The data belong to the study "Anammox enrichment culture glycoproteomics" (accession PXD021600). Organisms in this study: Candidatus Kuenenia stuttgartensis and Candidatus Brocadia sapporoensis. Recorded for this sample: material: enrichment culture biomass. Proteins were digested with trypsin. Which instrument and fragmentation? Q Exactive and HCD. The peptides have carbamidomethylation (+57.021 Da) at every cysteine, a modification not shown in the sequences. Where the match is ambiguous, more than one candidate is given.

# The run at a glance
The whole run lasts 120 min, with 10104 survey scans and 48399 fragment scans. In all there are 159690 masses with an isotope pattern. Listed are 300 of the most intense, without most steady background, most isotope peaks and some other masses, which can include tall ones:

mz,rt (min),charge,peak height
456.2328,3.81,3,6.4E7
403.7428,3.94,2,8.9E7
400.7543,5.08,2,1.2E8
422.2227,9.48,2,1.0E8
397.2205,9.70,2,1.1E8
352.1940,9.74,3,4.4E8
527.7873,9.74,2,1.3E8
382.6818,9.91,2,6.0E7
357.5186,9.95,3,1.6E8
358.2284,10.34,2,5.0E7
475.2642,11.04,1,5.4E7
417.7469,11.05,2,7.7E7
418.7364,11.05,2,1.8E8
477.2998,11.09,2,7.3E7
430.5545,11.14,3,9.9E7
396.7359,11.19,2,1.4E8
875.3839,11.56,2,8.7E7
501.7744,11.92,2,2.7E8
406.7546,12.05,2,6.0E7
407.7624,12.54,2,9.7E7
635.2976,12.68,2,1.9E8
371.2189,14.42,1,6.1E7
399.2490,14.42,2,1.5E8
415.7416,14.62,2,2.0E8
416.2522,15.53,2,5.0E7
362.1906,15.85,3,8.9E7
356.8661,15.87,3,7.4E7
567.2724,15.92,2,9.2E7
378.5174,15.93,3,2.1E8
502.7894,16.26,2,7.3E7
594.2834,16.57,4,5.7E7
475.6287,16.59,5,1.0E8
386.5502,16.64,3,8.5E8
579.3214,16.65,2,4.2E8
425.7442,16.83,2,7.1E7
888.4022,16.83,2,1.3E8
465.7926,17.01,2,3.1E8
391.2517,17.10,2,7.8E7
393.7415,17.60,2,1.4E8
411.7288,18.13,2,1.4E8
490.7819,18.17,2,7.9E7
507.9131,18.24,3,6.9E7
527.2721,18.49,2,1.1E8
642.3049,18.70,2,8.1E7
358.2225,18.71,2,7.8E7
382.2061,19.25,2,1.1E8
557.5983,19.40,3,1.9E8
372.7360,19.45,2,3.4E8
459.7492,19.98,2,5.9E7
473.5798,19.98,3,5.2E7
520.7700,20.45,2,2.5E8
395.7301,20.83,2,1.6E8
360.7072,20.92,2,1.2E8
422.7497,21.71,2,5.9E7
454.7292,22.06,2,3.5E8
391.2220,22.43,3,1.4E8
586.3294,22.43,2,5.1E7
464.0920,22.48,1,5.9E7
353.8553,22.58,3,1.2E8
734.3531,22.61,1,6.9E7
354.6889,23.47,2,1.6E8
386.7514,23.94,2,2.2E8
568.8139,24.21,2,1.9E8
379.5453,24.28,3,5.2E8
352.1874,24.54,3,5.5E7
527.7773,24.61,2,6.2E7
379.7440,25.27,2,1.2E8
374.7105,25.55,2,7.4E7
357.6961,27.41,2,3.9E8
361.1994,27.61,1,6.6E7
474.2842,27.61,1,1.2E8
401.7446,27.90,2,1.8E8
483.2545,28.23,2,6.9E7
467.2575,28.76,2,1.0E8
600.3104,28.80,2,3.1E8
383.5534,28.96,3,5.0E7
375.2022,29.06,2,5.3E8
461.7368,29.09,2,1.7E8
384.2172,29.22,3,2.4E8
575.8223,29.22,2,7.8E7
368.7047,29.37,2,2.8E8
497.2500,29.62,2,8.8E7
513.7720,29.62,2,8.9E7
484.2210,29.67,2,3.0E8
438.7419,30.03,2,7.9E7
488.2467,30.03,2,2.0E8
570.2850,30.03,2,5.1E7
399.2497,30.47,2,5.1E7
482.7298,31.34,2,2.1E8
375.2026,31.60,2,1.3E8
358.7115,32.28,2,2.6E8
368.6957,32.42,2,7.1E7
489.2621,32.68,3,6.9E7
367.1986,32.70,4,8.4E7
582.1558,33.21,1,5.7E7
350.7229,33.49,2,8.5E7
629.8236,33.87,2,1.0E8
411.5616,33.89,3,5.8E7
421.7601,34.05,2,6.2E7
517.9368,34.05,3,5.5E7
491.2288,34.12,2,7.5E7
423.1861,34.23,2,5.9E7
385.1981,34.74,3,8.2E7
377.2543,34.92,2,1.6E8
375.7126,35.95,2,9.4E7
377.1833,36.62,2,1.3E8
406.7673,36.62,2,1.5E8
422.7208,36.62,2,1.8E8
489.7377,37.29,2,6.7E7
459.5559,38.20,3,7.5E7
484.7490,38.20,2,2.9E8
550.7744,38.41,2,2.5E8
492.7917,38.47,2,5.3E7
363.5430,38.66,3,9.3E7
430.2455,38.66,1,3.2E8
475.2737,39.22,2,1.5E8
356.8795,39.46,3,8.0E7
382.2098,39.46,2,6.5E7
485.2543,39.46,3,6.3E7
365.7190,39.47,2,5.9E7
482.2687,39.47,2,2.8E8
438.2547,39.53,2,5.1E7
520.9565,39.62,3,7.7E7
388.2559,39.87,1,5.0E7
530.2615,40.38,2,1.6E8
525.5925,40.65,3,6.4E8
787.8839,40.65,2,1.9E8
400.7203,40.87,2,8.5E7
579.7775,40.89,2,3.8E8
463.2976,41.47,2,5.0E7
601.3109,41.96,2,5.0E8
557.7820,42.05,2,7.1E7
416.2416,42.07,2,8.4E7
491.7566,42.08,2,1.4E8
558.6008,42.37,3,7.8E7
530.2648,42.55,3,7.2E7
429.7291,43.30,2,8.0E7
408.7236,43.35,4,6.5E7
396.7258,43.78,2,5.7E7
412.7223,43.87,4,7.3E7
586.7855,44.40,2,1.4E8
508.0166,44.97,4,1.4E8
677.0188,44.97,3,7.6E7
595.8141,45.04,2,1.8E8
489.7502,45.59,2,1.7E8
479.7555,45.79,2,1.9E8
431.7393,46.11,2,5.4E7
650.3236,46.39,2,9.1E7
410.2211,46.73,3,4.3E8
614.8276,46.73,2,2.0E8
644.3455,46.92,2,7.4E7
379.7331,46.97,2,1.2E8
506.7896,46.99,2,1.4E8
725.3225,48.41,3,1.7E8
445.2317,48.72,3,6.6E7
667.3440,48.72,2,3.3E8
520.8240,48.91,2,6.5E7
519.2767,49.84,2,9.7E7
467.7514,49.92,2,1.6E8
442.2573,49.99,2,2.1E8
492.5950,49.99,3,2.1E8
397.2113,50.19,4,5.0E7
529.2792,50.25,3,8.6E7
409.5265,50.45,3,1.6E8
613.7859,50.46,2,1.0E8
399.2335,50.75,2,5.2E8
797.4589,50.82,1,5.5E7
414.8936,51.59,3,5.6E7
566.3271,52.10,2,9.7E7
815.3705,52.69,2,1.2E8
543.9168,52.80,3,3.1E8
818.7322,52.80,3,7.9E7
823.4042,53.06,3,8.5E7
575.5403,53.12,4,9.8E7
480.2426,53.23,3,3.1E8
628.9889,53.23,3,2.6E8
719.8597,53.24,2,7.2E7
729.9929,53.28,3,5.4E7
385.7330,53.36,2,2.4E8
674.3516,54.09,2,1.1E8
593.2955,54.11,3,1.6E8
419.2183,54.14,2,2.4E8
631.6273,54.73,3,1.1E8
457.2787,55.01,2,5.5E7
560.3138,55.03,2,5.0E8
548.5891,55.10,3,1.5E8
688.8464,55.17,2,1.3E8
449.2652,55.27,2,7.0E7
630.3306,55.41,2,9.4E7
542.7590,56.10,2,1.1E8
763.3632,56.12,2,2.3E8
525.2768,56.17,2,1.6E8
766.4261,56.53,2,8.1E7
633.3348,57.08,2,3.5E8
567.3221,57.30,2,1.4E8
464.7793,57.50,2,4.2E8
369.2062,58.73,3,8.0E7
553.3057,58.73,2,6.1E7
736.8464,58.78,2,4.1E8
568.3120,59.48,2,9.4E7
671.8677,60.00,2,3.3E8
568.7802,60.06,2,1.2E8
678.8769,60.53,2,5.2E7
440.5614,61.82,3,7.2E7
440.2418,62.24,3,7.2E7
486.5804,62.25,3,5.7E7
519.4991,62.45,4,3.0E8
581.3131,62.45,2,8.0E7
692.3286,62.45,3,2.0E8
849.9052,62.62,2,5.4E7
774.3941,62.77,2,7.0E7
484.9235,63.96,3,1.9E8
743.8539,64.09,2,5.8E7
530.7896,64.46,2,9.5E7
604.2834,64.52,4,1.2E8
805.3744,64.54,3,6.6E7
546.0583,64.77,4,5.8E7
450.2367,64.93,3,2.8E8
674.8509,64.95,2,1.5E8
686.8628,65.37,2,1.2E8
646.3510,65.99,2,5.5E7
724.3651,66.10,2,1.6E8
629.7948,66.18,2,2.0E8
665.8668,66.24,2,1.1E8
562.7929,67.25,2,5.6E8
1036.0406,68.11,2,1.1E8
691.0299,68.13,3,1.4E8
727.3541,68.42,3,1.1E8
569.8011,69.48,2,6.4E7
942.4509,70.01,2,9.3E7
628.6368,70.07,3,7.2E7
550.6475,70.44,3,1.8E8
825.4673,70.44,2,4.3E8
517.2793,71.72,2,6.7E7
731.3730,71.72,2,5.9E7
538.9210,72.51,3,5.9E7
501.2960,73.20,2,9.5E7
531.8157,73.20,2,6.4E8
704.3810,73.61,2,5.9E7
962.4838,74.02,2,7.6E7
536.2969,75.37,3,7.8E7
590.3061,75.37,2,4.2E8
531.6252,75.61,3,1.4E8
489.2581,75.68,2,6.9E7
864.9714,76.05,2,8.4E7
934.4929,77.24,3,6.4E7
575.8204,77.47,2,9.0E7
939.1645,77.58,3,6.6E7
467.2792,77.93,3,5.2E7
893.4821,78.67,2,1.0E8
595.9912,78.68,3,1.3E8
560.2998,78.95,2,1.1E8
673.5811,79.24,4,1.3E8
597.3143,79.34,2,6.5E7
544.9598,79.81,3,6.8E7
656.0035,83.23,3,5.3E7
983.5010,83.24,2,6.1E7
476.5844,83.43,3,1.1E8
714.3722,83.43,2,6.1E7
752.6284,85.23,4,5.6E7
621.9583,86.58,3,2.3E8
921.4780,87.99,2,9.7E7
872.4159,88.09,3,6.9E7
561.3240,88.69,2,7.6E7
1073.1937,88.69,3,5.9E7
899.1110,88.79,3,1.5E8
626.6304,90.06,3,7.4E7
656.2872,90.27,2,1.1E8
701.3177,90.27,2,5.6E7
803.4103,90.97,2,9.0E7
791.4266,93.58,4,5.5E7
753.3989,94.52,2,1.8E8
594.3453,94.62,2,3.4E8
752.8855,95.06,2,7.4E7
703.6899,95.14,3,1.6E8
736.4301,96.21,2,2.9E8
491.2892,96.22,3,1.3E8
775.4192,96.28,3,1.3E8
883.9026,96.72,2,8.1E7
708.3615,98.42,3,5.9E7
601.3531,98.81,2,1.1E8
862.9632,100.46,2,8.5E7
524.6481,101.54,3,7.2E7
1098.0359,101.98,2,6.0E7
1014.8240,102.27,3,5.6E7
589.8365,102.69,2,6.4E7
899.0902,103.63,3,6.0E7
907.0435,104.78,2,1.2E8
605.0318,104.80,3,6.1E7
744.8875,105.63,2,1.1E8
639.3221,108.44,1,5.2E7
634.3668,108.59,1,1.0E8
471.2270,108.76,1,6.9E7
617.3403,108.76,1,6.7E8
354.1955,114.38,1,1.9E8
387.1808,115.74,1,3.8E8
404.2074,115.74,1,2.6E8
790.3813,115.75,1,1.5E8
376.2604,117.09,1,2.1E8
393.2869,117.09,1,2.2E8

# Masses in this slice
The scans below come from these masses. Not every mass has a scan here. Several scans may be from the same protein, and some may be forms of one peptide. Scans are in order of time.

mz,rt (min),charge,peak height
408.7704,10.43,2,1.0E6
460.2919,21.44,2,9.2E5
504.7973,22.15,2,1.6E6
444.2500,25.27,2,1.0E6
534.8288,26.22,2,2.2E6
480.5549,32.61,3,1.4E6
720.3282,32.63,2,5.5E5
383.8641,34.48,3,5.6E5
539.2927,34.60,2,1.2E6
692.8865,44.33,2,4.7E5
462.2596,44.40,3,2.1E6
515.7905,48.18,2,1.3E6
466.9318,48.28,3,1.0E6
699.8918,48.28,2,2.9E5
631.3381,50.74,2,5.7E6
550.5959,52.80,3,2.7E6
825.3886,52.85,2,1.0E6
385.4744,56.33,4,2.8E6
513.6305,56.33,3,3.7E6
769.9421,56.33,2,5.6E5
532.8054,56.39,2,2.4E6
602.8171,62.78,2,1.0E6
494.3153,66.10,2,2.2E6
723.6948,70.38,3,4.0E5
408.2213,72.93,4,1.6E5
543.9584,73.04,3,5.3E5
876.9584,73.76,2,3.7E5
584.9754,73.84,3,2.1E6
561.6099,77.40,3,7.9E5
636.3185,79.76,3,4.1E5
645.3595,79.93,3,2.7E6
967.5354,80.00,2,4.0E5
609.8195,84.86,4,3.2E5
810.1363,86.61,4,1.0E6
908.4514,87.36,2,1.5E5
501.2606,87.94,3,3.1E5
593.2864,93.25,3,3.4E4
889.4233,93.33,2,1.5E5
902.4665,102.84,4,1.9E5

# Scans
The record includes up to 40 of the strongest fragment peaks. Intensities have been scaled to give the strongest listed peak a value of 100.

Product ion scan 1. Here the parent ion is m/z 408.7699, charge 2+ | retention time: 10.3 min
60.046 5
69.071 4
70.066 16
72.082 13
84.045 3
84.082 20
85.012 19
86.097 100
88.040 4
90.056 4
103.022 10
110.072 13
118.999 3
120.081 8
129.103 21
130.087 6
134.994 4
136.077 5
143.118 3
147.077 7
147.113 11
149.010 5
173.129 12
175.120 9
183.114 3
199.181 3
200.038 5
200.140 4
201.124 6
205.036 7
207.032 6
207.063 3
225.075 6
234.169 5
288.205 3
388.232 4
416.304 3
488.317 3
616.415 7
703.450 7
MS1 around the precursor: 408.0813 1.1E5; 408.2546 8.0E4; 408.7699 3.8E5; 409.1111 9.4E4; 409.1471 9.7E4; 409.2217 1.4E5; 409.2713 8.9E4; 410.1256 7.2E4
Sequence: ISSIIRK, favoured
Protein: Chaperone protein HtpG (HtpG, Q1PZN3, Kuenenia stuttgartiensis), if the peptide is right
Annotated peaks:
immonium S	60.046
immonium K-NH3	84.082
immonium L/I	86.097
y(1)-H2O	129.103
y(1)-NH3	130.087
y(1)	147.113
a(2)	173.129
b(2)-H2O	183.114
b(2)	201.124
y(3)	416.304
y(5)	616.415
y(6)	703.450

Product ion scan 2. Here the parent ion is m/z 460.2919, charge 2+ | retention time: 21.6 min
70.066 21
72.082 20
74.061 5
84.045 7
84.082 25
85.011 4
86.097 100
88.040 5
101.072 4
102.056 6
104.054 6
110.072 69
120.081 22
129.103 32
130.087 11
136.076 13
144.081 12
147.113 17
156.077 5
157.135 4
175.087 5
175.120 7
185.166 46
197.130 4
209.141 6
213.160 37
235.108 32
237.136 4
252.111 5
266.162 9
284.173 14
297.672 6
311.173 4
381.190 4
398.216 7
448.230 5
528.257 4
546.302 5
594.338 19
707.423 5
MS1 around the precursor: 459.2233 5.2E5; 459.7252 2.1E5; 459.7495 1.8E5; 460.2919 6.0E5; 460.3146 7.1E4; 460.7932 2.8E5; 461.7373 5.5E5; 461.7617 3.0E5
Sequence: IVIPVNHK, probable
Protein: Phosphomethylpyrimidine synthase (thiC, A0A6G7GND5, Kuenenia stuttgartiensis)
Annotated peaks:
immonium P	70.066
immonium V	72.082
immonium K-NH3	84.082
immonium L/I	86.097
immonium H	110.072
y(1)-H2O	129.103
y(1)-NH3	130.087
y(1)	147.113
a(2)	185.166
int(PV)	197.130
b(2)	213.160
int(NH)	252.111
y(2)-H2O	266.162
y(2)	284.173
y(5) 2+	297.672
int(PVN)	311.173
y(3)-NH3	381.190
y(3)	398.216
int(PVNH)	448.230
y(5)	594.338
y(6)	707.423

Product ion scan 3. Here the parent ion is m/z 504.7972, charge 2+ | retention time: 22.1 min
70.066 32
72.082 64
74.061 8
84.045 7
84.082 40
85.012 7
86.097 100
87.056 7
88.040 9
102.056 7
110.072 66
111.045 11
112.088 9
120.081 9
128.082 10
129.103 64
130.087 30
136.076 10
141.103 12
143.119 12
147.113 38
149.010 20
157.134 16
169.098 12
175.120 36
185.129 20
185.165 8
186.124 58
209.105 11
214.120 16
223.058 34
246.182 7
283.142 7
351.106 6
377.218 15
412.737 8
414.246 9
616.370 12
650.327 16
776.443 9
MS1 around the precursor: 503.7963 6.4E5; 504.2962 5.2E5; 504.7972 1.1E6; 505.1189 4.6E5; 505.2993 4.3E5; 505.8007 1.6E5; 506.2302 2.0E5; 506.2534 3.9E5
Sequence: IAAHAADLVK, secure
Protein: Phosphomethylpyrimidine synthase (thiC, A0A6G7GND5, Kuenenia stuttgartiensis)
Annotated peaks:
immonium V	72.082
immonium K-NH3	84.082
immonium L/I	86.097
immonium D	88.040
immonium H	110.072
y(1)-H2O	129.103
y(1)-NH3	130.087
y(1)	147.113
a(2)	157.134
b(2)	185.129
int(AH)	209.105
y(2)	246.182
y(7) 2+	377.218
y(8) 2+	412.737
y(6)	616.370
b(7)	650.327

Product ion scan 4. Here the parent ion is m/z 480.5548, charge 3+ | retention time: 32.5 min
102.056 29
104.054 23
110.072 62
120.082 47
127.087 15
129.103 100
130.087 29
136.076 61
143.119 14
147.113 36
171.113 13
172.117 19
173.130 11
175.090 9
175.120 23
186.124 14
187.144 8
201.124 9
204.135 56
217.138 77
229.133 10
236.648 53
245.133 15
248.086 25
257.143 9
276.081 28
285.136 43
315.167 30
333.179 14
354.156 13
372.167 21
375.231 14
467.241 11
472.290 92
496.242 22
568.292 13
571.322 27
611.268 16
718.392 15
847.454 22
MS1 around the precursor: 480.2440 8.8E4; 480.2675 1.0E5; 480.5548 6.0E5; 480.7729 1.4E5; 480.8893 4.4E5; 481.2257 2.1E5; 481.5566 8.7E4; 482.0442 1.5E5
Sequence: FHSLTNEDYEGK, secure
Protein: Chaperone protein HtpG (HtpG, Q1PZN3, Kuenenia stuttgartiensis)
Annotated peaks:
immonium E	102.056
immonium H	110.072
immonium F	120.082
y(1)-H2O	129.103
y(1)-NH3	130.087
immonium Y	136.076
y(1)	147.113
int(SL-CO)	173.130
y(2)-H2O	186.124
int(SL)	201.124
y(2)	204.135
a(2)	257.143
b(2)	285.136
y(3)-H2O	315.167
y(3)	333.179
b(3)-H2O	354.156
b(3)	372.167
b(4)-H2O	467.241
y(4)	496.242
b(5)-H2O	568.292
y(5)	611.268

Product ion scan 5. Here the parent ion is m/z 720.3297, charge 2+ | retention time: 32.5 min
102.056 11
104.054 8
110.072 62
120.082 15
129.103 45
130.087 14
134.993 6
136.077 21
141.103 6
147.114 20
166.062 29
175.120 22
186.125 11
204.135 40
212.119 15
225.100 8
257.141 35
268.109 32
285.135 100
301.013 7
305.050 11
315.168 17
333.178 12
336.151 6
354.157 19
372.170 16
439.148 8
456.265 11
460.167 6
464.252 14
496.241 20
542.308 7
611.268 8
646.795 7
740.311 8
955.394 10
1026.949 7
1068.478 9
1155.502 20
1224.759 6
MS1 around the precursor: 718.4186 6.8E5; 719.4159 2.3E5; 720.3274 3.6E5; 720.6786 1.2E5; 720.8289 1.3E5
Same neutral mass as scan 4, at another charge and at about the same time. Recurring here: that scan's b(2), b(3), y(1), y(2), y(3), y(4) and y(5).
Sequence: FHSLTNEDYEGK, secure
Protein: Chaperone protein HtpG (HtpG, Q1PZN3, Kuenenia stuttgartiensis)
Annotated peaks:
immonium E	102.056
immonium H	110.072
immonium F	120.082
y(1)-H2O	129.103
y(1)-NH3	130.087
immonium Y	136.077
y(1)	147.114
y(2)-H2O	186.125
y(2)	204.135
int(HS)	225.100
a(2)	257.141
b(2)	285.135
y(3)-H2O	315.168
y(3)	333.178
b(3)-H2O	354.157
b(3)	372.170
int(TNED)	460.167
y(4)	496.241
y(5)	611.268
y(11) 2+	646.795
y(6)	740.311
y(8)	955.394
y(9)	1068.478
y(10)	1155.502

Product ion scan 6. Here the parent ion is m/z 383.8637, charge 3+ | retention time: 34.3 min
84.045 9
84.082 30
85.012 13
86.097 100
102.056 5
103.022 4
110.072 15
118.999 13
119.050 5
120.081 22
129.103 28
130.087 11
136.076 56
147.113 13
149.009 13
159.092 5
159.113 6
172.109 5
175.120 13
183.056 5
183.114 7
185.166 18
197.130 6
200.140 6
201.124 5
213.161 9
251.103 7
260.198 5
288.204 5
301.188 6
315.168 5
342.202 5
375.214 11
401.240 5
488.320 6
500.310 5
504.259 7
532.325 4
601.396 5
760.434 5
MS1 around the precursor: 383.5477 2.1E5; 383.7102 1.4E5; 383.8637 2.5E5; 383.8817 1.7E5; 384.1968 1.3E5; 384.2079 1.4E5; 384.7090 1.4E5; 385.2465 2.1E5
Sequence: KGEPAYE(me)WR, outside chance / KGEPAYEWR(me), outside chance
Protein: Chaperone protein HtpG (HtpG, Q1PZN3, Kuenenia stuttgartiensis), if the peptide is right
Annotated peaks (top candidate):
immonium E-H2O	84.045
immonium K-NH3	84.082
immonium E	102.056
immonium Y	136.076
immonium W	159.092
y(1)	175.120
b(3)	315.168
y(3)	504.259

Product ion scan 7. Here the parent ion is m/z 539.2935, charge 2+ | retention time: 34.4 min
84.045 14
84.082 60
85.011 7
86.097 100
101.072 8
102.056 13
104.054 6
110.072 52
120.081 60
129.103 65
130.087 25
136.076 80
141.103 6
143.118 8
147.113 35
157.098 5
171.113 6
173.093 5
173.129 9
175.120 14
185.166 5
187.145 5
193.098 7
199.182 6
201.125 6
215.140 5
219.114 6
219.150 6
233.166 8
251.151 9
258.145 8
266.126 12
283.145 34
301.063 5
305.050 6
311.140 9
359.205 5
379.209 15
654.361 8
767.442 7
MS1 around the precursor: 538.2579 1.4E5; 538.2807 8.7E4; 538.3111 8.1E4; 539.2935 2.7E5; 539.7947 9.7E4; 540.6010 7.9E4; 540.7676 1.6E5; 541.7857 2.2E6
Sequence: YFLHQIEK, uncertain
Protein: Chaperone protein HtpG (HtpG, Q1PZN3, Kuenenia stuttgartiensis), if the peptide is right
Annotated peaks:
immonium E-H2O	84.045
immonium K-NH3	84.082
immonium L/I	86.097
immonium Q	101.072
immonium E	102.056
immonium H	110.072
immonium F	120.081
y(1)-H2O	129.103
y(1)-NH3	130.087
immonium Y	136.076
y(1)	147.113
int(LH)	251.151
y(2)-H2O	258.145
int(HQ)	266.126
a(2)	283.145
b(2)	311.140
int(LHQ)	379.209
y(5)	654.361
y(6)	767.442

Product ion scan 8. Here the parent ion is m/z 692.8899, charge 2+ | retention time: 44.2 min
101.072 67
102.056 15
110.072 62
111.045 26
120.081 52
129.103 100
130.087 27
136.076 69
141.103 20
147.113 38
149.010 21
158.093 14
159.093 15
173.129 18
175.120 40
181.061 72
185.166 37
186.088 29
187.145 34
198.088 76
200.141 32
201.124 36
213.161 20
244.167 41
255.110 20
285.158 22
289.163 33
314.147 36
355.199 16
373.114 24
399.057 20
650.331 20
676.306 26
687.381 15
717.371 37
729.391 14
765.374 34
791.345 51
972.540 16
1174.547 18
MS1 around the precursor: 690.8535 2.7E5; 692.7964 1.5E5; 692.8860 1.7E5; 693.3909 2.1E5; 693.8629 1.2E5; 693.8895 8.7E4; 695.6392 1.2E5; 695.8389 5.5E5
Sequence: ANQVTALWKEPK, probable
Protein: Chaperone protein HtpG (HtpG, Q1PZN3, Kuenenia stuttgartiensis)
Annotated peaks:
immonium Q	101.072
immonium E	102.056
y(1)-H2O	129.103
y(1)-NH3	130.087
y(1)	147.113
a(2)	158.093
immonium W	159.093
b(2)	186.088
y(2)	244.167
b(3)	314.147
y(3)-H2O	355.199
y(5)	687.381

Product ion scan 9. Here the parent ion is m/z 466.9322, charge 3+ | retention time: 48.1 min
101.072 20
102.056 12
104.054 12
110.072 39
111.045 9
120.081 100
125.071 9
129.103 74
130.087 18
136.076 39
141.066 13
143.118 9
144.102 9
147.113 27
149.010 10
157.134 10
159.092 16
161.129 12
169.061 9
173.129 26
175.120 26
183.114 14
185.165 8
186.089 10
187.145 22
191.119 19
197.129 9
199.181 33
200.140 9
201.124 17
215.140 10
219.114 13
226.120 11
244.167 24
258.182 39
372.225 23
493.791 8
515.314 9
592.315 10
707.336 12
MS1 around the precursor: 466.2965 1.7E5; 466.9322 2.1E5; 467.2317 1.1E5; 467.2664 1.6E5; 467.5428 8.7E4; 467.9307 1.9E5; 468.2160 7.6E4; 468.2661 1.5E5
Sequence: ANQVTALWKE(me)PK, outside chance / ANQVTALWK(me)EPK, outside chance
Protein: Chaperone protein HtpG (HtpG, Q1PZN3, Kuenenia stuttgartiensis), if the peptide is right
Annotated peaks (top candidate):
immonium Q	101.072
y(1)-H2O	129.103
y(1)-NH3	130.087
y(1)	147.113
immonium W	159.092
b(2)-NH3	169.061
b(2)	186.089
y(2)	244.167
y(8) 2+	493.791
y(4)	515.314

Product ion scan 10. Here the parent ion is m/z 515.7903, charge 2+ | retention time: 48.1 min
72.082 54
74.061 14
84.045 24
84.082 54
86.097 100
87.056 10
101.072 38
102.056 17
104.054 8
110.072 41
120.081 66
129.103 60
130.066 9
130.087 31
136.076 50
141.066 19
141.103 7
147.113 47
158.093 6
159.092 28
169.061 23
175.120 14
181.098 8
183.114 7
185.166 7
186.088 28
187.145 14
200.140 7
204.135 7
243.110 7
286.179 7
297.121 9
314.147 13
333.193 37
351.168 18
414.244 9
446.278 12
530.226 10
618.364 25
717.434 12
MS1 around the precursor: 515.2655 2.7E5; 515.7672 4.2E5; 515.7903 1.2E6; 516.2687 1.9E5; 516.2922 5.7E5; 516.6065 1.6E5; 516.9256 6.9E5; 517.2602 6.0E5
Compared with scan 8, this peptide measures about 354.20 Da lighter. Shared peaks include that scan's b(2), b(3) and y(1).
Sequence: ANQVTALWK, secure
Protein: Chaperone protein HtpG (HtpG, Q1PZN3, Kuenenia stuttgartiensis)
Annotated peaks:
immonium V	72.082
immonium T	74.061
immonium Q-NH3	84.045
immonium K-NH3	84.082
immonium L/I	86.097
immonium N	87.056
immonium Q	101.072
y(1)-H2O	129.103
y(1)-NH3	130.087
y(1)	147.113
a(2)	158.093
immonium W	159.092
b(2)-NH3	169.061
b(2)	186.088
int(NQ)	243.110
int(TAL)	286.179
b(3)-NH3	297.121
b(3)	314.147
y(2)	333.193
y(7)-H2O 2+	414.244
y(3)	446.278
y(5)	618.364
y(6)	717.434

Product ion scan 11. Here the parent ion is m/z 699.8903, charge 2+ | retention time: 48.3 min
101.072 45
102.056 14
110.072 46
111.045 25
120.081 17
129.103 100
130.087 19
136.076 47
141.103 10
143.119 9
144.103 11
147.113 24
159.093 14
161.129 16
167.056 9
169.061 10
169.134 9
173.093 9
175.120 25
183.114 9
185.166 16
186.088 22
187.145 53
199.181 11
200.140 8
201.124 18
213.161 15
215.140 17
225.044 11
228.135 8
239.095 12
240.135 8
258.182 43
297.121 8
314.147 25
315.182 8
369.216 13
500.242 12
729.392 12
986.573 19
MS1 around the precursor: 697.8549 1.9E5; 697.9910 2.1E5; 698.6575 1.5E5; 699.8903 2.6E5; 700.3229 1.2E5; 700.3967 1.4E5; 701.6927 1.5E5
Sequence: unassigned

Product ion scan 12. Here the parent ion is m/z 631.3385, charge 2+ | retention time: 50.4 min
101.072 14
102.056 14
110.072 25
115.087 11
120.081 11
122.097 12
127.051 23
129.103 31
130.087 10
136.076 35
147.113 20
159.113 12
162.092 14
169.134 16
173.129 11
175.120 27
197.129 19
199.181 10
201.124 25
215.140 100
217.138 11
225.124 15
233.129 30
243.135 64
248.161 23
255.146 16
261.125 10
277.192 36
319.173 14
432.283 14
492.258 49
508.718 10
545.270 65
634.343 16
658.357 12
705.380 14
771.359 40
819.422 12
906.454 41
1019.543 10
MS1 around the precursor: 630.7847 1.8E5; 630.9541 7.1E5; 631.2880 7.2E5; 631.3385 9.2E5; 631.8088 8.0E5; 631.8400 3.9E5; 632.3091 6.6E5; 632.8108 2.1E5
Sequence: ELISNASDALTK, secure
Protein: Chaperone protein HtpG (HtpG, Q1PZN3, Kuenenia stuttgartiensis)
Annotated peaks:
a(1)	102.056
y(1)-H2O	129.103
y(1)-NH3	130.087
y(1)	147.113
a(2)	215.140
b(2)-H2O	225.124
b(2)	243.135
y(2)	248.161
y(4)	432.283
y(6)	634.343
y(7)	705.380
y(8)	819.422
y(9)	906.454
y(10)	1019.543

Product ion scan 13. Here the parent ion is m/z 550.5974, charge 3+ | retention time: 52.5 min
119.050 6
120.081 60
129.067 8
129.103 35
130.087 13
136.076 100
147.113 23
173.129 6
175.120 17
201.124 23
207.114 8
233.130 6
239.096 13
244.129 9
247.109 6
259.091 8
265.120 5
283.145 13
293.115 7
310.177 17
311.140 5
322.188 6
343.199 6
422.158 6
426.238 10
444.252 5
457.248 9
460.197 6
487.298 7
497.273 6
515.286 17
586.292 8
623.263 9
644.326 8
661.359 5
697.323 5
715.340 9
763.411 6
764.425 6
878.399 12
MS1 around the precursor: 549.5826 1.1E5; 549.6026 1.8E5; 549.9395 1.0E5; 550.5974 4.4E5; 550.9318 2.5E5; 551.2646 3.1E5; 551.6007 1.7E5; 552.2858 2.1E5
Sequence: KDVTAEQYEEFYK, secure
Protein: Chaperone protein HtpG (HtpG, Q1PZN3, Kuenenia stuttgartiensis)
Annotated peaks:
immonium F	120.081
y(1)-H2O	129.103
y(1)-NH3	130.087
immonium Y	136.076
y(1)	147.113
int(VT-CO)	173.129
int(VT)	201.124
b(2)	244.129
int(YE-CO)	265.120
int(FY-CO)	283.145
int(YE)	293.115
y(2)	310.177
int(FY)	311.140
b(3)	343.199
int(YEE)	422.158
b(4)-H2O	426.238
b(4)	444.252
y(3)	457.248
b(5)-H2O	497.273
b(5)	515.286
y(4)	586.292
b(6)	644.326
y(5)-H2O	697.323
y(5)	715.340
y(6)	878.399

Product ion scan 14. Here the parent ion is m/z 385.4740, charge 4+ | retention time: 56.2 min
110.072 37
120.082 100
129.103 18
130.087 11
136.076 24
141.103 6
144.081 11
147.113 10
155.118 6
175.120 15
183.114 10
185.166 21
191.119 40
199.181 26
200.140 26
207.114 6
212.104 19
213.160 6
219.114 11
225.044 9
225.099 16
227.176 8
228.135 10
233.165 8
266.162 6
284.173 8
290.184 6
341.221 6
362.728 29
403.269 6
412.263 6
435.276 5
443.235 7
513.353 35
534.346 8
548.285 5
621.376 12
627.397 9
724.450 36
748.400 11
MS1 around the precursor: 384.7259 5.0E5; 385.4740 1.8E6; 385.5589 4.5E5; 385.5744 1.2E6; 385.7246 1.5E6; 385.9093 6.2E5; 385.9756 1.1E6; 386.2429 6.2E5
Sequence: LLNILSHSLYTHK, secure
Protein: Chaperone protein HtpG (HtpG, Q1PZN3, Kuenenia stuttgartiensis)
Annotated peaks:
immonium H	110.072
y(1)-H2O	129.103
y(1)-NH3	130.087
immonium Y	136.076
y(1)	147.113
a(2)	199.181
b(2)	227.176
y(2)-H2O	266.162
y(2)	284.173
b(3)	341.221
y(7) 2+	443.235
y(4)	548.285
y(6)	748.400

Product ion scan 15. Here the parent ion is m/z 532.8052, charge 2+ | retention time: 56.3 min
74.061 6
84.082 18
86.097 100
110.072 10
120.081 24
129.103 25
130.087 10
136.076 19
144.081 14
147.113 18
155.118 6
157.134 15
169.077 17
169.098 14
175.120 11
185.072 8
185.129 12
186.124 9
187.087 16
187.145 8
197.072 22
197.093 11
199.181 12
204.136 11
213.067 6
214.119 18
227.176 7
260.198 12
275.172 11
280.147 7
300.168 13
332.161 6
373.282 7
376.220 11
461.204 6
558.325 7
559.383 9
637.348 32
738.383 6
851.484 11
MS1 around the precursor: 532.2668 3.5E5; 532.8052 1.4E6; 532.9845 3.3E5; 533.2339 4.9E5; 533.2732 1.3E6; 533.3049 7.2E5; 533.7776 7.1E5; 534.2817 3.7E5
Sequence: VNYESVILK, secure
Protein: Chaperone protein HtpG (HtpG, Q1PZN3, Kuenenia stuttgartiensis)
Annotated peaks:
immonium K-NH3	84.082
immonium L/I	86.097
y(1)-H2O	129.103
y(1)-NH3	130.087
immonium Y	136.076
y(1)	147.113
a(2)	186.124
b(2)-NH3	197.093
b(2)	214.119
y(2)	260.198
y(3)	373.282
y(5)	559.383
y(7)	851.484

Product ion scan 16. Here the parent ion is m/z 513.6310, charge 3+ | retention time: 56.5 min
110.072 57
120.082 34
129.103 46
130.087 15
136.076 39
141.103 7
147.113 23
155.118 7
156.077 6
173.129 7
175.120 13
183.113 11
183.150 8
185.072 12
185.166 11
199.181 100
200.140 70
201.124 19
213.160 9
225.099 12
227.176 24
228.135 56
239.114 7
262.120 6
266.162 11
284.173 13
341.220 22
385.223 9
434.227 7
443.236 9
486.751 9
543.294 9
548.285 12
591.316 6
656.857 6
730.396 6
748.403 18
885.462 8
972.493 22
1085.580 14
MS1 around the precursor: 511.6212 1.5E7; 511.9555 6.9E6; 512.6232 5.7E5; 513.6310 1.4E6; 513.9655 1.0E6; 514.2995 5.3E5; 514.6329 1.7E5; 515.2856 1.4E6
Same neutral mass as scan 14, at another charge and at about the same time. The peaks in common include that scan's b(2), b(3), y(1), y(2), y(4), y(6) and y(7) 2+.
Sequence: LLNILSHSLYTHK, secure
Protein: Chaperone protein HtpG (HtpG, Q1PZN3, Kuenenia stuttgartiensis)
Annotated peaks:
immonium H	110.072
y(1)-H2O	129.103
y(1)-NH3	130.087
immonium Y	136.076
y(1)	147.113
int(LS-CO)	173.129
int(LS-H2O)	183.113
a(2)	199.181
int(LN-CO)	200.140
int(LS)	201.124
int(SH)	225.099
b(2)	227.176
int(LN)	228.135
int(TH)	239.114
y(2)-H2O	266.162
y(2)	284.173
b(3)	341.220
y(3)	385.223
y(7)-H2O 2+	434.227
y(7) 2+	443.236
y(8) 2+	486.751
y(9) 2+	543.294
y(4)	548.285
y(11) 2+	656.857
y(6)-H2O	730.396
y(6)	748.403
y(7)	885.462
y(8)	972.493
y(9)	1085.580

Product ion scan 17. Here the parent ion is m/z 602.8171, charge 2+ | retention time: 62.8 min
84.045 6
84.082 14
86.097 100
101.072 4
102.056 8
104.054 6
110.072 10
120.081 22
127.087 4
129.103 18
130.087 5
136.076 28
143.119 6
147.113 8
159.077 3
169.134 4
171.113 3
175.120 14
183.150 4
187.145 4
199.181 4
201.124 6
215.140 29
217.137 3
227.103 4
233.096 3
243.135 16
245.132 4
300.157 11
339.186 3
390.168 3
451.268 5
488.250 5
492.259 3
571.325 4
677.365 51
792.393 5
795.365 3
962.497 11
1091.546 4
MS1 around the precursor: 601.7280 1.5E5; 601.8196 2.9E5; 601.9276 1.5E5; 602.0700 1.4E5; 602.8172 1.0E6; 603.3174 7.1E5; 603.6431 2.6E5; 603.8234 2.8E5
Sequence: IEGLDPEYIR, secure
Protein: Phosphomethylpyrimidine synthase (thiC, A0A6G7GND5, Kuenenia stuttgartiensis)
Annotated peaks:
immonium E-H2O	84.045
immonium L/I	86.097
immonium E	102.056
immonium Y	136.076
int(GL-CO)	143.119
int(GL)	171.113
y(1)	175.120
a(2)	215.140
int(PE)	227.103
b(2)	243.135
b(3)	300.157
y(5) 2+	339.186
int(PEY)	390.168
y(3)	451.268
y(5)	677.365
y(6)	792.393
y(8)	962.497
y(9)	1091.546

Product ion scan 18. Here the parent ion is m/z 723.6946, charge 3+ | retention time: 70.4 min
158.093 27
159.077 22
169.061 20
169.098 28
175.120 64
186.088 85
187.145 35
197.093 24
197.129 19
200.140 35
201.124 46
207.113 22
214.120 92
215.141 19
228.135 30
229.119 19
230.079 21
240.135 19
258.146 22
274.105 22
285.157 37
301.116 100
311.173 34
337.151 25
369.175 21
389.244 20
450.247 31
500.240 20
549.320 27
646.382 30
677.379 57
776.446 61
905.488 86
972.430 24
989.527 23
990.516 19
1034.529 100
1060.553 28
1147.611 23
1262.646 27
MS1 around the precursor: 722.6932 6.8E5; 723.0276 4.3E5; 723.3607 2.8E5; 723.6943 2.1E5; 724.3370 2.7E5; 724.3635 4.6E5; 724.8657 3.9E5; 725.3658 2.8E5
Sequence: VNANIGTSADYADIDKELEK via the M+3 peak, favoured / VNAN(deam)IGTSADYADIDKELEK via the M+2 peak, outside chance
Protein: Phosphomethylpyrimidine synthase (thiC, A0A6G7GND5, Kuenenia stuttgartiensis)
Annotated peaks (top candidate):
b(2)-NH3	197.093
b(2)	214.120
y(2)-H2O	258.146
b(3)	285.157
y(3)	389.244
y(5)	646.382
y(8)	989.527
y(9)	1060.553

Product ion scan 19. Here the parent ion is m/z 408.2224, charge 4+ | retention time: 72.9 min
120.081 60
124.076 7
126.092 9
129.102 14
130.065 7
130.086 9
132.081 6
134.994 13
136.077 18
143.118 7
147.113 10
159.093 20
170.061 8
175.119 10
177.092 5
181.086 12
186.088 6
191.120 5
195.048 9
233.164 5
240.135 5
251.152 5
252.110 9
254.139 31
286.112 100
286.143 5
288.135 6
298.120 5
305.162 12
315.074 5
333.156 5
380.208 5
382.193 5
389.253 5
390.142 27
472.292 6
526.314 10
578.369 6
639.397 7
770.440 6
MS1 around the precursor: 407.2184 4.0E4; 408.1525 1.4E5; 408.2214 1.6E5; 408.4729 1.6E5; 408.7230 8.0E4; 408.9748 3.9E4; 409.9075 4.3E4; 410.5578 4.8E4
Sequence: GGAFLVEWMIHNKK, secure
Protein: Phosphomethylpyrimidine synthase (thiC, A0A6G7GND5, Kuenenia stuttgartiensis)
Annotated peaks:
immonium F	120.081
y(1)-H2O	129.102
y(1)-NH3	130.086
y(1)	147.113
immonium W	159.093
b(3)	186.088
a(4)	305.162
b(4)	333.156
int(HNK)	380.208
int(MIH)	382.193
y(3)	389.253
y(4)	526.314
y(5)	639.397
y(6)	770.440

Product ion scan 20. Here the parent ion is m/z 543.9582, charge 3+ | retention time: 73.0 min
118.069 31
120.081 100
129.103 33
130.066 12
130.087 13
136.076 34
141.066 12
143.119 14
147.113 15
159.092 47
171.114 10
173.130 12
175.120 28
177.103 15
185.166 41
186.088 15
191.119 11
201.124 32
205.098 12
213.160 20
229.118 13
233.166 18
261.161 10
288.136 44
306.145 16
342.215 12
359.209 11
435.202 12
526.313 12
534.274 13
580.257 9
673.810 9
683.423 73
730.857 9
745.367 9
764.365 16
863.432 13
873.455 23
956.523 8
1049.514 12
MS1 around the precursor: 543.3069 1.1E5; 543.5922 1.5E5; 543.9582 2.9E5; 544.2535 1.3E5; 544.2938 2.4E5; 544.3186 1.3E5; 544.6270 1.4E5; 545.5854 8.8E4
Same neutral mass as scan 19, at another charge and at about the same time. The peaks in common include scan 19's b(3), y(1) and y(4).
Sequence: GGAFLVEWMIHNKK, probable
Protein: Phosphomethylpyrimidine synthase (thiC, A0A6G7GND5, Kuenenia stuttgartiensis)
Annotated peaks:
immonium F	120.081
y(1)-H2O	129.103
y(1)-NH3	130.087
y(1)	147.113
immonium W	159.092
b(3)	186.088
y(4)	526.313
y(8)-H2O 2+	534.274
y(7)	956.523

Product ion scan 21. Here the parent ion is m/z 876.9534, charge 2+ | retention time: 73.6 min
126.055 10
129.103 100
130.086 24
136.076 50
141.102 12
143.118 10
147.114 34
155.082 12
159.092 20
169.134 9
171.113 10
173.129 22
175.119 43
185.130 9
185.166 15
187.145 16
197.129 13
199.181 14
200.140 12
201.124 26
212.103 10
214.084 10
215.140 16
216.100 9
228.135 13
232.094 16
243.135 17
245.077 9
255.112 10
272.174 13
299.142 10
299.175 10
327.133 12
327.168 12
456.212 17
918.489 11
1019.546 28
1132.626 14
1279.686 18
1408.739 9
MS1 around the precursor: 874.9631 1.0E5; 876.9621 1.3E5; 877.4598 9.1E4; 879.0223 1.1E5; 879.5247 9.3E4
Sequence: SGSLEFITNLSEEAKK, probable
Protein: Chaperone protein HtpG (HtpG, Q1PZN3, Kuenenia stuttgartiensis)
Annotated peaks:
y(1)-H2O	129.103
y(1)-NH3	130.086
y(1)	147.114
b(3)-H2O	214.084
b(3)	232.094
b(4)-H2O	327.168
b(5)-H2O	456.212
y(8)	918.489
y(9)	1019.546
y(10)	1132.626
y(11)	1279.686
y(12)	1408.739

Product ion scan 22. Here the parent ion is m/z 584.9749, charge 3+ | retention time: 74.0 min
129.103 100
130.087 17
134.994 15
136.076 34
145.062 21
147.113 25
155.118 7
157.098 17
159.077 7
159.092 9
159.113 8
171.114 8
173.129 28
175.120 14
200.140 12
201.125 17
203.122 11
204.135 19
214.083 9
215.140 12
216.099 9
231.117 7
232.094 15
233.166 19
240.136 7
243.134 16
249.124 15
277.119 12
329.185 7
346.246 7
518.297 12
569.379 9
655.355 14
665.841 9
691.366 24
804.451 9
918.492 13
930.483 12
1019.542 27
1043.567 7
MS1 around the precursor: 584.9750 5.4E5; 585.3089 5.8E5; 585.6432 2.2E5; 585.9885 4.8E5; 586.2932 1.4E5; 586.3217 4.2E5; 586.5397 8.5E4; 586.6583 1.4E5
Same neutral mass as scan 21, in a different charge state and at about the same time. Shared peaks include that scan's b(3), y(1), y(8) and y(9).
Sequence: SGSLEFITNLSEEAKK, secure
Protein: Chaperone protein HtpG (HtpG, Q1PZN3, Kuenenia stuttgartiensis)
Annotated peaks:
y(1)-H2O	129.103
y(1)-NH3	130.087
b(2)	145.062
y(1)	147.113
b(3)-H2O	214.083
b(3)	232.094
int(ITN)	329.185
y(3)	346.246
y(6)	691.366
y(7)	804.451
y(8)	918.492
y(9)	1019.542

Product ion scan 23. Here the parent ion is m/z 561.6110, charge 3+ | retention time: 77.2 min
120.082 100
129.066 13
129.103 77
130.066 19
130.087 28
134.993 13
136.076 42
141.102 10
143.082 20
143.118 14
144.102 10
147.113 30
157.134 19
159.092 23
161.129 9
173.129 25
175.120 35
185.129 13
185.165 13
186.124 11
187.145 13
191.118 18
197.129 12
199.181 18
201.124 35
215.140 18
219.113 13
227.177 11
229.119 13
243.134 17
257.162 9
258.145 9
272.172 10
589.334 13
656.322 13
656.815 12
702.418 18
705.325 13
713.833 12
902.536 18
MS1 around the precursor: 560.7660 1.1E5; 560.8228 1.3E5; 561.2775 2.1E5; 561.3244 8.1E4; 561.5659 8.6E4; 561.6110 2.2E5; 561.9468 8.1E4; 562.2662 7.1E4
Sequence: KGEPAYEWRSDGTGK via the M+2 peak, uncertain
Protein: Chaperone protein HtpG (HtpG, Q1PZN3, Kuenenia stuttgartiensis), if the peptide is right
Annotated peaks:
y(1)-H2O	129.103
y(1)-NH3	130.087
immonium Y	136.076
y(1)	147.113
immonium W	159.092
b(2)	186.124

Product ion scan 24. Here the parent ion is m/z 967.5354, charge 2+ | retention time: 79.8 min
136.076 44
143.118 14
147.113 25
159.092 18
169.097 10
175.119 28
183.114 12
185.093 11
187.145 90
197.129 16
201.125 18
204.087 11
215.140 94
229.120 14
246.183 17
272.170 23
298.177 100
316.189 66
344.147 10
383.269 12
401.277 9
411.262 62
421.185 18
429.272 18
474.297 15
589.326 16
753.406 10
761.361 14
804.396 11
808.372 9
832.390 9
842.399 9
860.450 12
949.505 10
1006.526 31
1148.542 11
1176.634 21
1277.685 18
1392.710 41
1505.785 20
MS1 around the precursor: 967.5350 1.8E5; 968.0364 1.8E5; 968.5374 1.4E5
Sequence: TLTIIDTGIGMTKDEVVK, secure
Protein: Chaperone protein HtpG (HtpG, Q1PZN3, Kuenenia stuttgartiensis)
Annotated peaks:
y(1)	147.113
a(2)	187.145
b(2)-H2O	197.129
int(ID-CO)	201.125
b(2)	215.140
int(ID)	229.120
y(2)	246.183
b(3)-H2O	298.177
b(3)	316.189
int(DEV)	344.147
a(4)	401.277
b(4)-H2O	411.262
b(4)	429.272
y(4)	474.297
y(5)	589.326
y(14) 2+	753.406
y(8)	949.505
y(9)	1006.526
y(11)	1176.634
y(12)	1277.685
y(13)	1392.710
y(14)	1505.785

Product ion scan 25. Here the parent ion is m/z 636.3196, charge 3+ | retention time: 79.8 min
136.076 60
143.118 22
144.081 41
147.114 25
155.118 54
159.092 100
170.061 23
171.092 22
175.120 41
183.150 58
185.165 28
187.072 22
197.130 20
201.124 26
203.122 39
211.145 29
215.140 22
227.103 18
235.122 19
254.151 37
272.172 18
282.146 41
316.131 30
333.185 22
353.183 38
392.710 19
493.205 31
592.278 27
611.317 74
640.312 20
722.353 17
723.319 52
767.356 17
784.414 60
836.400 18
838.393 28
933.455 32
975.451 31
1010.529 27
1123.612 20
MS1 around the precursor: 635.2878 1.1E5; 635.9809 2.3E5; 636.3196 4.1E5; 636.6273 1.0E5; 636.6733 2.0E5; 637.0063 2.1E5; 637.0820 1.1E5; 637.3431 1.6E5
Sequence: KYSNFVSFPIMVCGEK via the M+1 peak, probable
Protein: Chaperone protein HtpG (HtpG, Q1PZN3, Kuenenia stuttgartiensis)
Annotated peaks:
immonium Y	136.076
y(1)	147.114
y(4)	493.205
y(5)	592.278
b(5)	640.312
b(6)-NH3	722.353
y(6)	723.319
y(7)	836.400
y(8)	933.455

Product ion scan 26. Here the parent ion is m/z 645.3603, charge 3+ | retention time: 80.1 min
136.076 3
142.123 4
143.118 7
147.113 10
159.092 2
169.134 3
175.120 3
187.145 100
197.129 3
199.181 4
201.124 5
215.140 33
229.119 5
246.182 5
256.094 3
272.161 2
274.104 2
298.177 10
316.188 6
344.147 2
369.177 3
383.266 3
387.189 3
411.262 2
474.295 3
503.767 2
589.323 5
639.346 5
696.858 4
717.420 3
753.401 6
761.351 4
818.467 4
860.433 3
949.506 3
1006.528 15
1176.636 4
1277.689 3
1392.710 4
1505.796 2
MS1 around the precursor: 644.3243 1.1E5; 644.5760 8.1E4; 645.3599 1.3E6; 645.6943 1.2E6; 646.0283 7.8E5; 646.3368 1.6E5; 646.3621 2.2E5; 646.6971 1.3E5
The same neutral mass as scan 24, at another charge and at about the same time. Recurring here: that scan's y(5), y(8), y(9), y(11), y(12), y(13), y(14) and y(14) 2+.
Sequence: TLTIIDTGIGMTKDEVVK, secure
Protein: Chaperone protein HtpG (HtpG, Q1PZN3, Kuenenia stuttgartiensis)
Annotated peaks:
y(1)	147.113
a(2)	187.145
b(2)-H2O	197.129
int(ID-CO)	201.124
b(2)	215.140
int(ID)	229.119
y(2)	246.182
int(DTG-H2O)	256.094
int(TGI)	272.161
int(DTG)	274.104
b(3)-H2O	298.177
b(3)	316.188
int(DEV)	344.147
int(IDTG)	387.189
b(4)-H2O	411.262
y(4)	474.295
y(9) 2+	503.767
y(5)	589.323
y(12) 2+	639.346
y(13) 2+	696.858
y(6)	717.420
y(14) 2+	753.401
y(7)	818.467
y(8)	949.506
y(9)	1006.528
y(11)	1176.636
y(12)	1277.689
y(13)	1392.710
y(14)	1505.796

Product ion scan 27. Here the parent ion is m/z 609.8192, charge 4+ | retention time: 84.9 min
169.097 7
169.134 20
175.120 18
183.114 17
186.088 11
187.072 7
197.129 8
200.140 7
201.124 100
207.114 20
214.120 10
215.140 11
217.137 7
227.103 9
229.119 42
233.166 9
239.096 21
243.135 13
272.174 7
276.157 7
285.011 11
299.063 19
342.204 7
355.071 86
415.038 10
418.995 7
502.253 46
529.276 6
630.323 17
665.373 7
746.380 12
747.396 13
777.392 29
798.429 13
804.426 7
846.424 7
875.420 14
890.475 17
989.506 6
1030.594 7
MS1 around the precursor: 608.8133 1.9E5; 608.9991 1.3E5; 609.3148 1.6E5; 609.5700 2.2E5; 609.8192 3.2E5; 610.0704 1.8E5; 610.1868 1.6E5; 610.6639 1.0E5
Sequence: VNANIGTSADYADIDKELEKLR via the M+1 peak, uncertain
Protein: Phosphomethylpyrimidine synthase (thiC, A0A6G7GND5, Kuenenia stuttgartiensis), if the peptide is right
Annotated peaks:
y(1)	175.120
y(3)-NH3 2+	200.140
b(2)	214.120
y(11) 2+	665.373
y(13) 2+	804.426
y(8)	1030.594

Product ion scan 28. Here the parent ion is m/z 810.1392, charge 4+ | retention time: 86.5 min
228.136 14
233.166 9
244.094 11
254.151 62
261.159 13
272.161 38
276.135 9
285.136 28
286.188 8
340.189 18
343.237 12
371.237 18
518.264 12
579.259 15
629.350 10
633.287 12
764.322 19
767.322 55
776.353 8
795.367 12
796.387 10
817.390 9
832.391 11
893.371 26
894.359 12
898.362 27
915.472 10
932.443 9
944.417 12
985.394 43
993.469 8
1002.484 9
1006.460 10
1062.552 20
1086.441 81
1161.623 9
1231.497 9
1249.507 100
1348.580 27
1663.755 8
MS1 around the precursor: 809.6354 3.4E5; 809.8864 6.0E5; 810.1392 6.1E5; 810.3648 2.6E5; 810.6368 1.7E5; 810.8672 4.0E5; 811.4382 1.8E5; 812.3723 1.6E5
Sequence: FHSLTNEDYEGKELPLEINIEMDEQNK via the M+2 peak, probable
Protein: Chaperone protein HtpG (HtpG, Q1PZN3, Kuenenia stuttgartiensis)
Annotated peaks:
y(2)	261.159
b(2)	285.136
int(ELP)	340.189
y(4)	518.264
y(5)	633.287
y(6)	764.322
b(13)-NH3 2+	767.322
b(14) 2+	832.391
y(7)	893.371
b(8)	944.417
b(17)-NH3 2+	993.469
y(8)	1006.460
b(14)	1663.755

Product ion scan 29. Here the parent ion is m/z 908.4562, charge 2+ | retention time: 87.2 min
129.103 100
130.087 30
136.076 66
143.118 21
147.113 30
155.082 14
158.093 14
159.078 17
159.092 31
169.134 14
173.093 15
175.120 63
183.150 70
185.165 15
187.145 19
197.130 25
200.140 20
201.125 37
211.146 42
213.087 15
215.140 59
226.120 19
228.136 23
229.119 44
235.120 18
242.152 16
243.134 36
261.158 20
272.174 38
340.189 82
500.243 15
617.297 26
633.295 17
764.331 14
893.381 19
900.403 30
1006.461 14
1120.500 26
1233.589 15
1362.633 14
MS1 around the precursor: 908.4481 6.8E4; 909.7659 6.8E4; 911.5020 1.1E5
Sequence: ELPLEINIEMDEQNK via the M+1 peak, secure
Protein: Chaperone protein HtpG (HtpG, Q1PZN3, Kuenenia stuttgartiensis)
Annotated peaks:
y(1)-H2O	129.103
y(1)-NH3	130.087
y(1)	147.113
a(2)	215.140
b(2)	243.134
y(2)	261.158
b(3)	340.189
y(4)-H2O	500.243
y(10) 2+	617.297
y(5)	633.295
y(6)	764.331
y(7)	893.381
y(8)	1006.461
y(9)	1120.500
y(10)	1233.589
y(11)	1362.633

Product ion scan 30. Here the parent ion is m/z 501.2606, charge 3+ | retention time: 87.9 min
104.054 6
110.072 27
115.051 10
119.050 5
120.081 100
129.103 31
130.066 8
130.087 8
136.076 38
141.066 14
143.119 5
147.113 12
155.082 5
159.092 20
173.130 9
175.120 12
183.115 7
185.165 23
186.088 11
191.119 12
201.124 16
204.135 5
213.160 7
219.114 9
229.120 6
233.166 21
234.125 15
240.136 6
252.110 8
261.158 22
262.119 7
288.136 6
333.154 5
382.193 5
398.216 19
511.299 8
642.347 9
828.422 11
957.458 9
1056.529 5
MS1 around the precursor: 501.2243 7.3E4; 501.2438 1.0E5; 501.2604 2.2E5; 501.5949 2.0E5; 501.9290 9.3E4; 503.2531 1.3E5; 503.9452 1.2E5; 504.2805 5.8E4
Compared with scan 20, this peptide measures about 128.09 Da lighter. The peaks in common include scan 20's b(3) and y(1). Shifted by that mass: that scan's y(4) to 398.216 (y(3) here), y(7) to 828.422 (y(6) here).
Sequence: GGAFLVEWMIHNK, secure
Protein: Phosphomethylpyrimidine synthase (thiC, A0A6G7GND5, Kuenenia stuttgartiensis)
Annotated peaks:
immonium M	104.054
immonium H	110.072
b(2)	115.051
immonium F	120.081
y(1)-H2O	129.103
y(1)-NH3	130.087
y(1)	147.113
immonium W	159.092
int(LV-CO)	185.165
b(3)	186.088
int(AF-CO)	191.119
int(VE-CO)	201.124
int(LV)	213.160
int(AF)	219.114
int(VE)	229.120
int(HN)	252.110
y(2)	261.158
b(4)	333.154
int(MIH)	382.193
y(3)	398.216
y(4)	511.299
y(5)	642.347
y(6)	828.422
y(7)	957.458
y(8)	1056.529

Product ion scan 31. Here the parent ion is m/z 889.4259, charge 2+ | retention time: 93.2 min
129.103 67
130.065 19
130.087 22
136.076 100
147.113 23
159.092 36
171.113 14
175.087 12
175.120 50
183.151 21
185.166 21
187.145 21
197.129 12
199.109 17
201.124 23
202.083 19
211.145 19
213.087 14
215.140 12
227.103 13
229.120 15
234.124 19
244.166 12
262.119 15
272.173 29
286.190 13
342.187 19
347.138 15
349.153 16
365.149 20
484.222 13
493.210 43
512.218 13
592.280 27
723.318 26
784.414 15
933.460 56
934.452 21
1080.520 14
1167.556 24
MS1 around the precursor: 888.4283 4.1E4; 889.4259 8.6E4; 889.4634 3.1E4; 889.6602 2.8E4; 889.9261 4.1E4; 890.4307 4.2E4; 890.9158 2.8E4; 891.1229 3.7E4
Sequence: YSNFVSFPIMVCGEK, secure
Protein: Chaperone protein HtpG (HtpG, Q1PZN3, Kuenenia stuttgartiensis)
Annotated peaks:
y(1)-H2O	129.103
y(1)-NH3	130.087
immonium Y	136.076
y(1)	147.113
int(PIM)	342.187
b(3)-H2O	347.138
int(SNF)	349.153
b(3)	365.149
a(4)	484.222
y(4)	493.210
b(4)	512.218
y(5)	592.280
y(6)	723.318
y(8)	933.460
y(9)	1080.520
y(10)	1167.556

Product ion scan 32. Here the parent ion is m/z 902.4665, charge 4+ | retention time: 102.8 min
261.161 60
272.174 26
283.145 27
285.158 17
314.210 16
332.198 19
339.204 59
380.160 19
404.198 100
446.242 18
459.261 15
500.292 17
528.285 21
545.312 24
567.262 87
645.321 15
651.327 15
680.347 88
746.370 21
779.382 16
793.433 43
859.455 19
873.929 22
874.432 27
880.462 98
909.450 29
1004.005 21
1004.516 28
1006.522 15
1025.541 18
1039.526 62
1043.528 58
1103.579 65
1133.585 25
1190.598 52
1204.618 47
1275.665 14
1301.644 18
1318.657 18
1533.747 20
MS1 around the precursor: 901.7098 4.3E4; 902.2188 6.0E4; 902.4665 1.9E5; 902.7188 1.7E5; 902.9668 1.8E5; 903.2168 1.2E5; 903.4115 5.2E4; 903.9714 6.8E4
Sequence: FIANVEEAPLFHLHTSAEAPIQFYSILYCPK via the M+1 peak, secure
Protein: Chaperone protein HtpG (HtpG, Q1PZN3, Kuenenia stuttgartiensis)
Annotated peaks:
b(2)	261.161
int(ANV)	285.158
int(SIL)	314.210
b(3)	332.198
int(PIQ)	339.204
y(3)	404.198
b(4)	446.242
b(5)-NH3	528.285
b(5)	545.312
y(4)	567.262
y(5)	680.347
y(6)	793.433
b(8)	874.432
y(7)	880.462
b(18) 2+	1004.005
b(19) 2+	1039.526
y(8)	1043.528
y(9)	1190.598
y(10)	1318.657

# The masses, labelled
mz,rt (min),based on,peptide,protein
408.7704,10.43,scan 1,ISSIIRK (uncertain),"HtpG, if the peptide is right"
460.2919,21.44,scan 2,IVIPVNHK,thiC
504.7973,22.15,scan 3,IAAHAADLVK,thiC
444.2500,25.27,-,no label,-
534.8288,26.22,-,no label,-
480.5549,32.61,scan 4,FHSLTNEDYEGK,HtpG
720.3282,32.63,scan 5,FHSLTNEDYEGK,HtpG
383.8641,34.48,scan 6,KGEPAYE(me)WR (only a guess),"HtpG, if the peptide is right"
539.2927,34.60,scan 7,YFLHQIEK (only a guess),"HtpG, if the peptide is right"
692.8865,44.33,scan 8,ANQVTALWKEPK,HtpG
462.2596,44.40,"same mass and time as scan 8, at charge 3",ANQVTALWKEPK,HtpG
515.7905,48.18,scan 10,ANQVTALWK,HtpG
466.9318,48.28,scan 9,ANQVTALWKE(me)PK (only a guess),"HtpG, if the peptide is right"
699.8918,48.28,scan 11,no label,-
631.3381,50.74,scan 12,ELISNASDALTK,HtpG
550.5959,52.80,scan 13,KDVTAEQYEEFYK,HtpG
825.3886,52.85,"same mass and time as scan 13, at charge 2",KDVTAEQYEEFYK,HtpG
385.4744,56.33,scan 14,LLNILSHSLYTHK,HtpG
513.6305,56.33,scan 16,LLNILSHSLYTHK,HtpG
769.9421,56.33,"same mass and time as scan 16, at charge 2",LLNILSHSLYTHK,HtpG
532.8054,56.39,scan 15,VNYESVILK,HtpG
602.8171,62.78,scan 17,IEGLDPEYIR,thiC
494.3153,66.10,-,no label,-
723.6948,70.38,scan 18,VNANIGTSADYADIDKELEK via the M+3 peak (uncertain),thiC
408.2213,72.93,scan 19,GGAFLVEWMIHNKK,thiC
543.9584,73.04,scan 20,GGAFLVEWMIHNKK,thiC
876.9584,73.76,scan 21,SGSLEFITNLSEEAKK,HtpG
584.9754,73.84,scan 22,SGSLEFITNLSEEAKK,HtpG
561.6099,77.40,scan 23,KGEPAYEWRSDGTGK via the M+2 peak (only a guess),"HtpG, if the peptide is right"
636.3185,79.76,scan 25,KYSNFVSFPIMVCGEK via the M+1 peak,HtpG
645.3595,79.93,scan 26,TLTIIDTGIGMTKDEVVK,HtpG
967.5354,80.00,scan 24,TLTIIDTGIGMTKDEVVK,HtpG
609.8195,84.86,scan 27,VNANIGTSADYADIDKELEKLR via the M+1 peak (uncertain),"thiC, if the peptide is right"
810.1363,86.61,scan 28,FHSLTNEDYEGKELPLEINIEMDEQNK via the M+2 peak,HtpG
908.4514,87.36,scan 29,ELPLEINIEMDEQNK via the M+1 peak,HtpG
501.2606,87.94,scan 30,GGAFLVEWMIHNK,thiC
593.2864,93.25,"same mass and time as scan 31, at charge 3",YSNFVSFPIMVCGEK,HtpG
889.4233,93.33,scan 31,YSNFVSFPIMVCGEK,HtpG
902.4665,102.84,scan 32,FIANVEEAPLFHLHTSAEAPIQFYSILYCPK via the M+1 peak,HtpG

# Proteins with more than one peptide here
- Scans 2, 3, 17, 18, 19, 20 and 30: 6 peptides of Phosphomethylpyrimidine synthase (thiC, A0A6G7GND5, Kuenenia stuttgartiensis). These scans cover residues 22-31, 39-46, 63-82, 187-200 and 351-360 of its 423 residues. Scan 27 may belong here too.
- Scans 4, 5, 8, 10, 12, 13, 14, 15, 16, 21, 22, 24, 25, 26, 28, 29, 31 and 32: 14 peptides of Chaperone protein HtpG (HtpG, Q1PZN3, Kuenenia stuttgartiensis). These scans cover residues 20-32, 38-49, 52-96, 104-119 and 202-282 of its 636 residues. Scans 1, 6, 7, 9 and 23 may belong here too.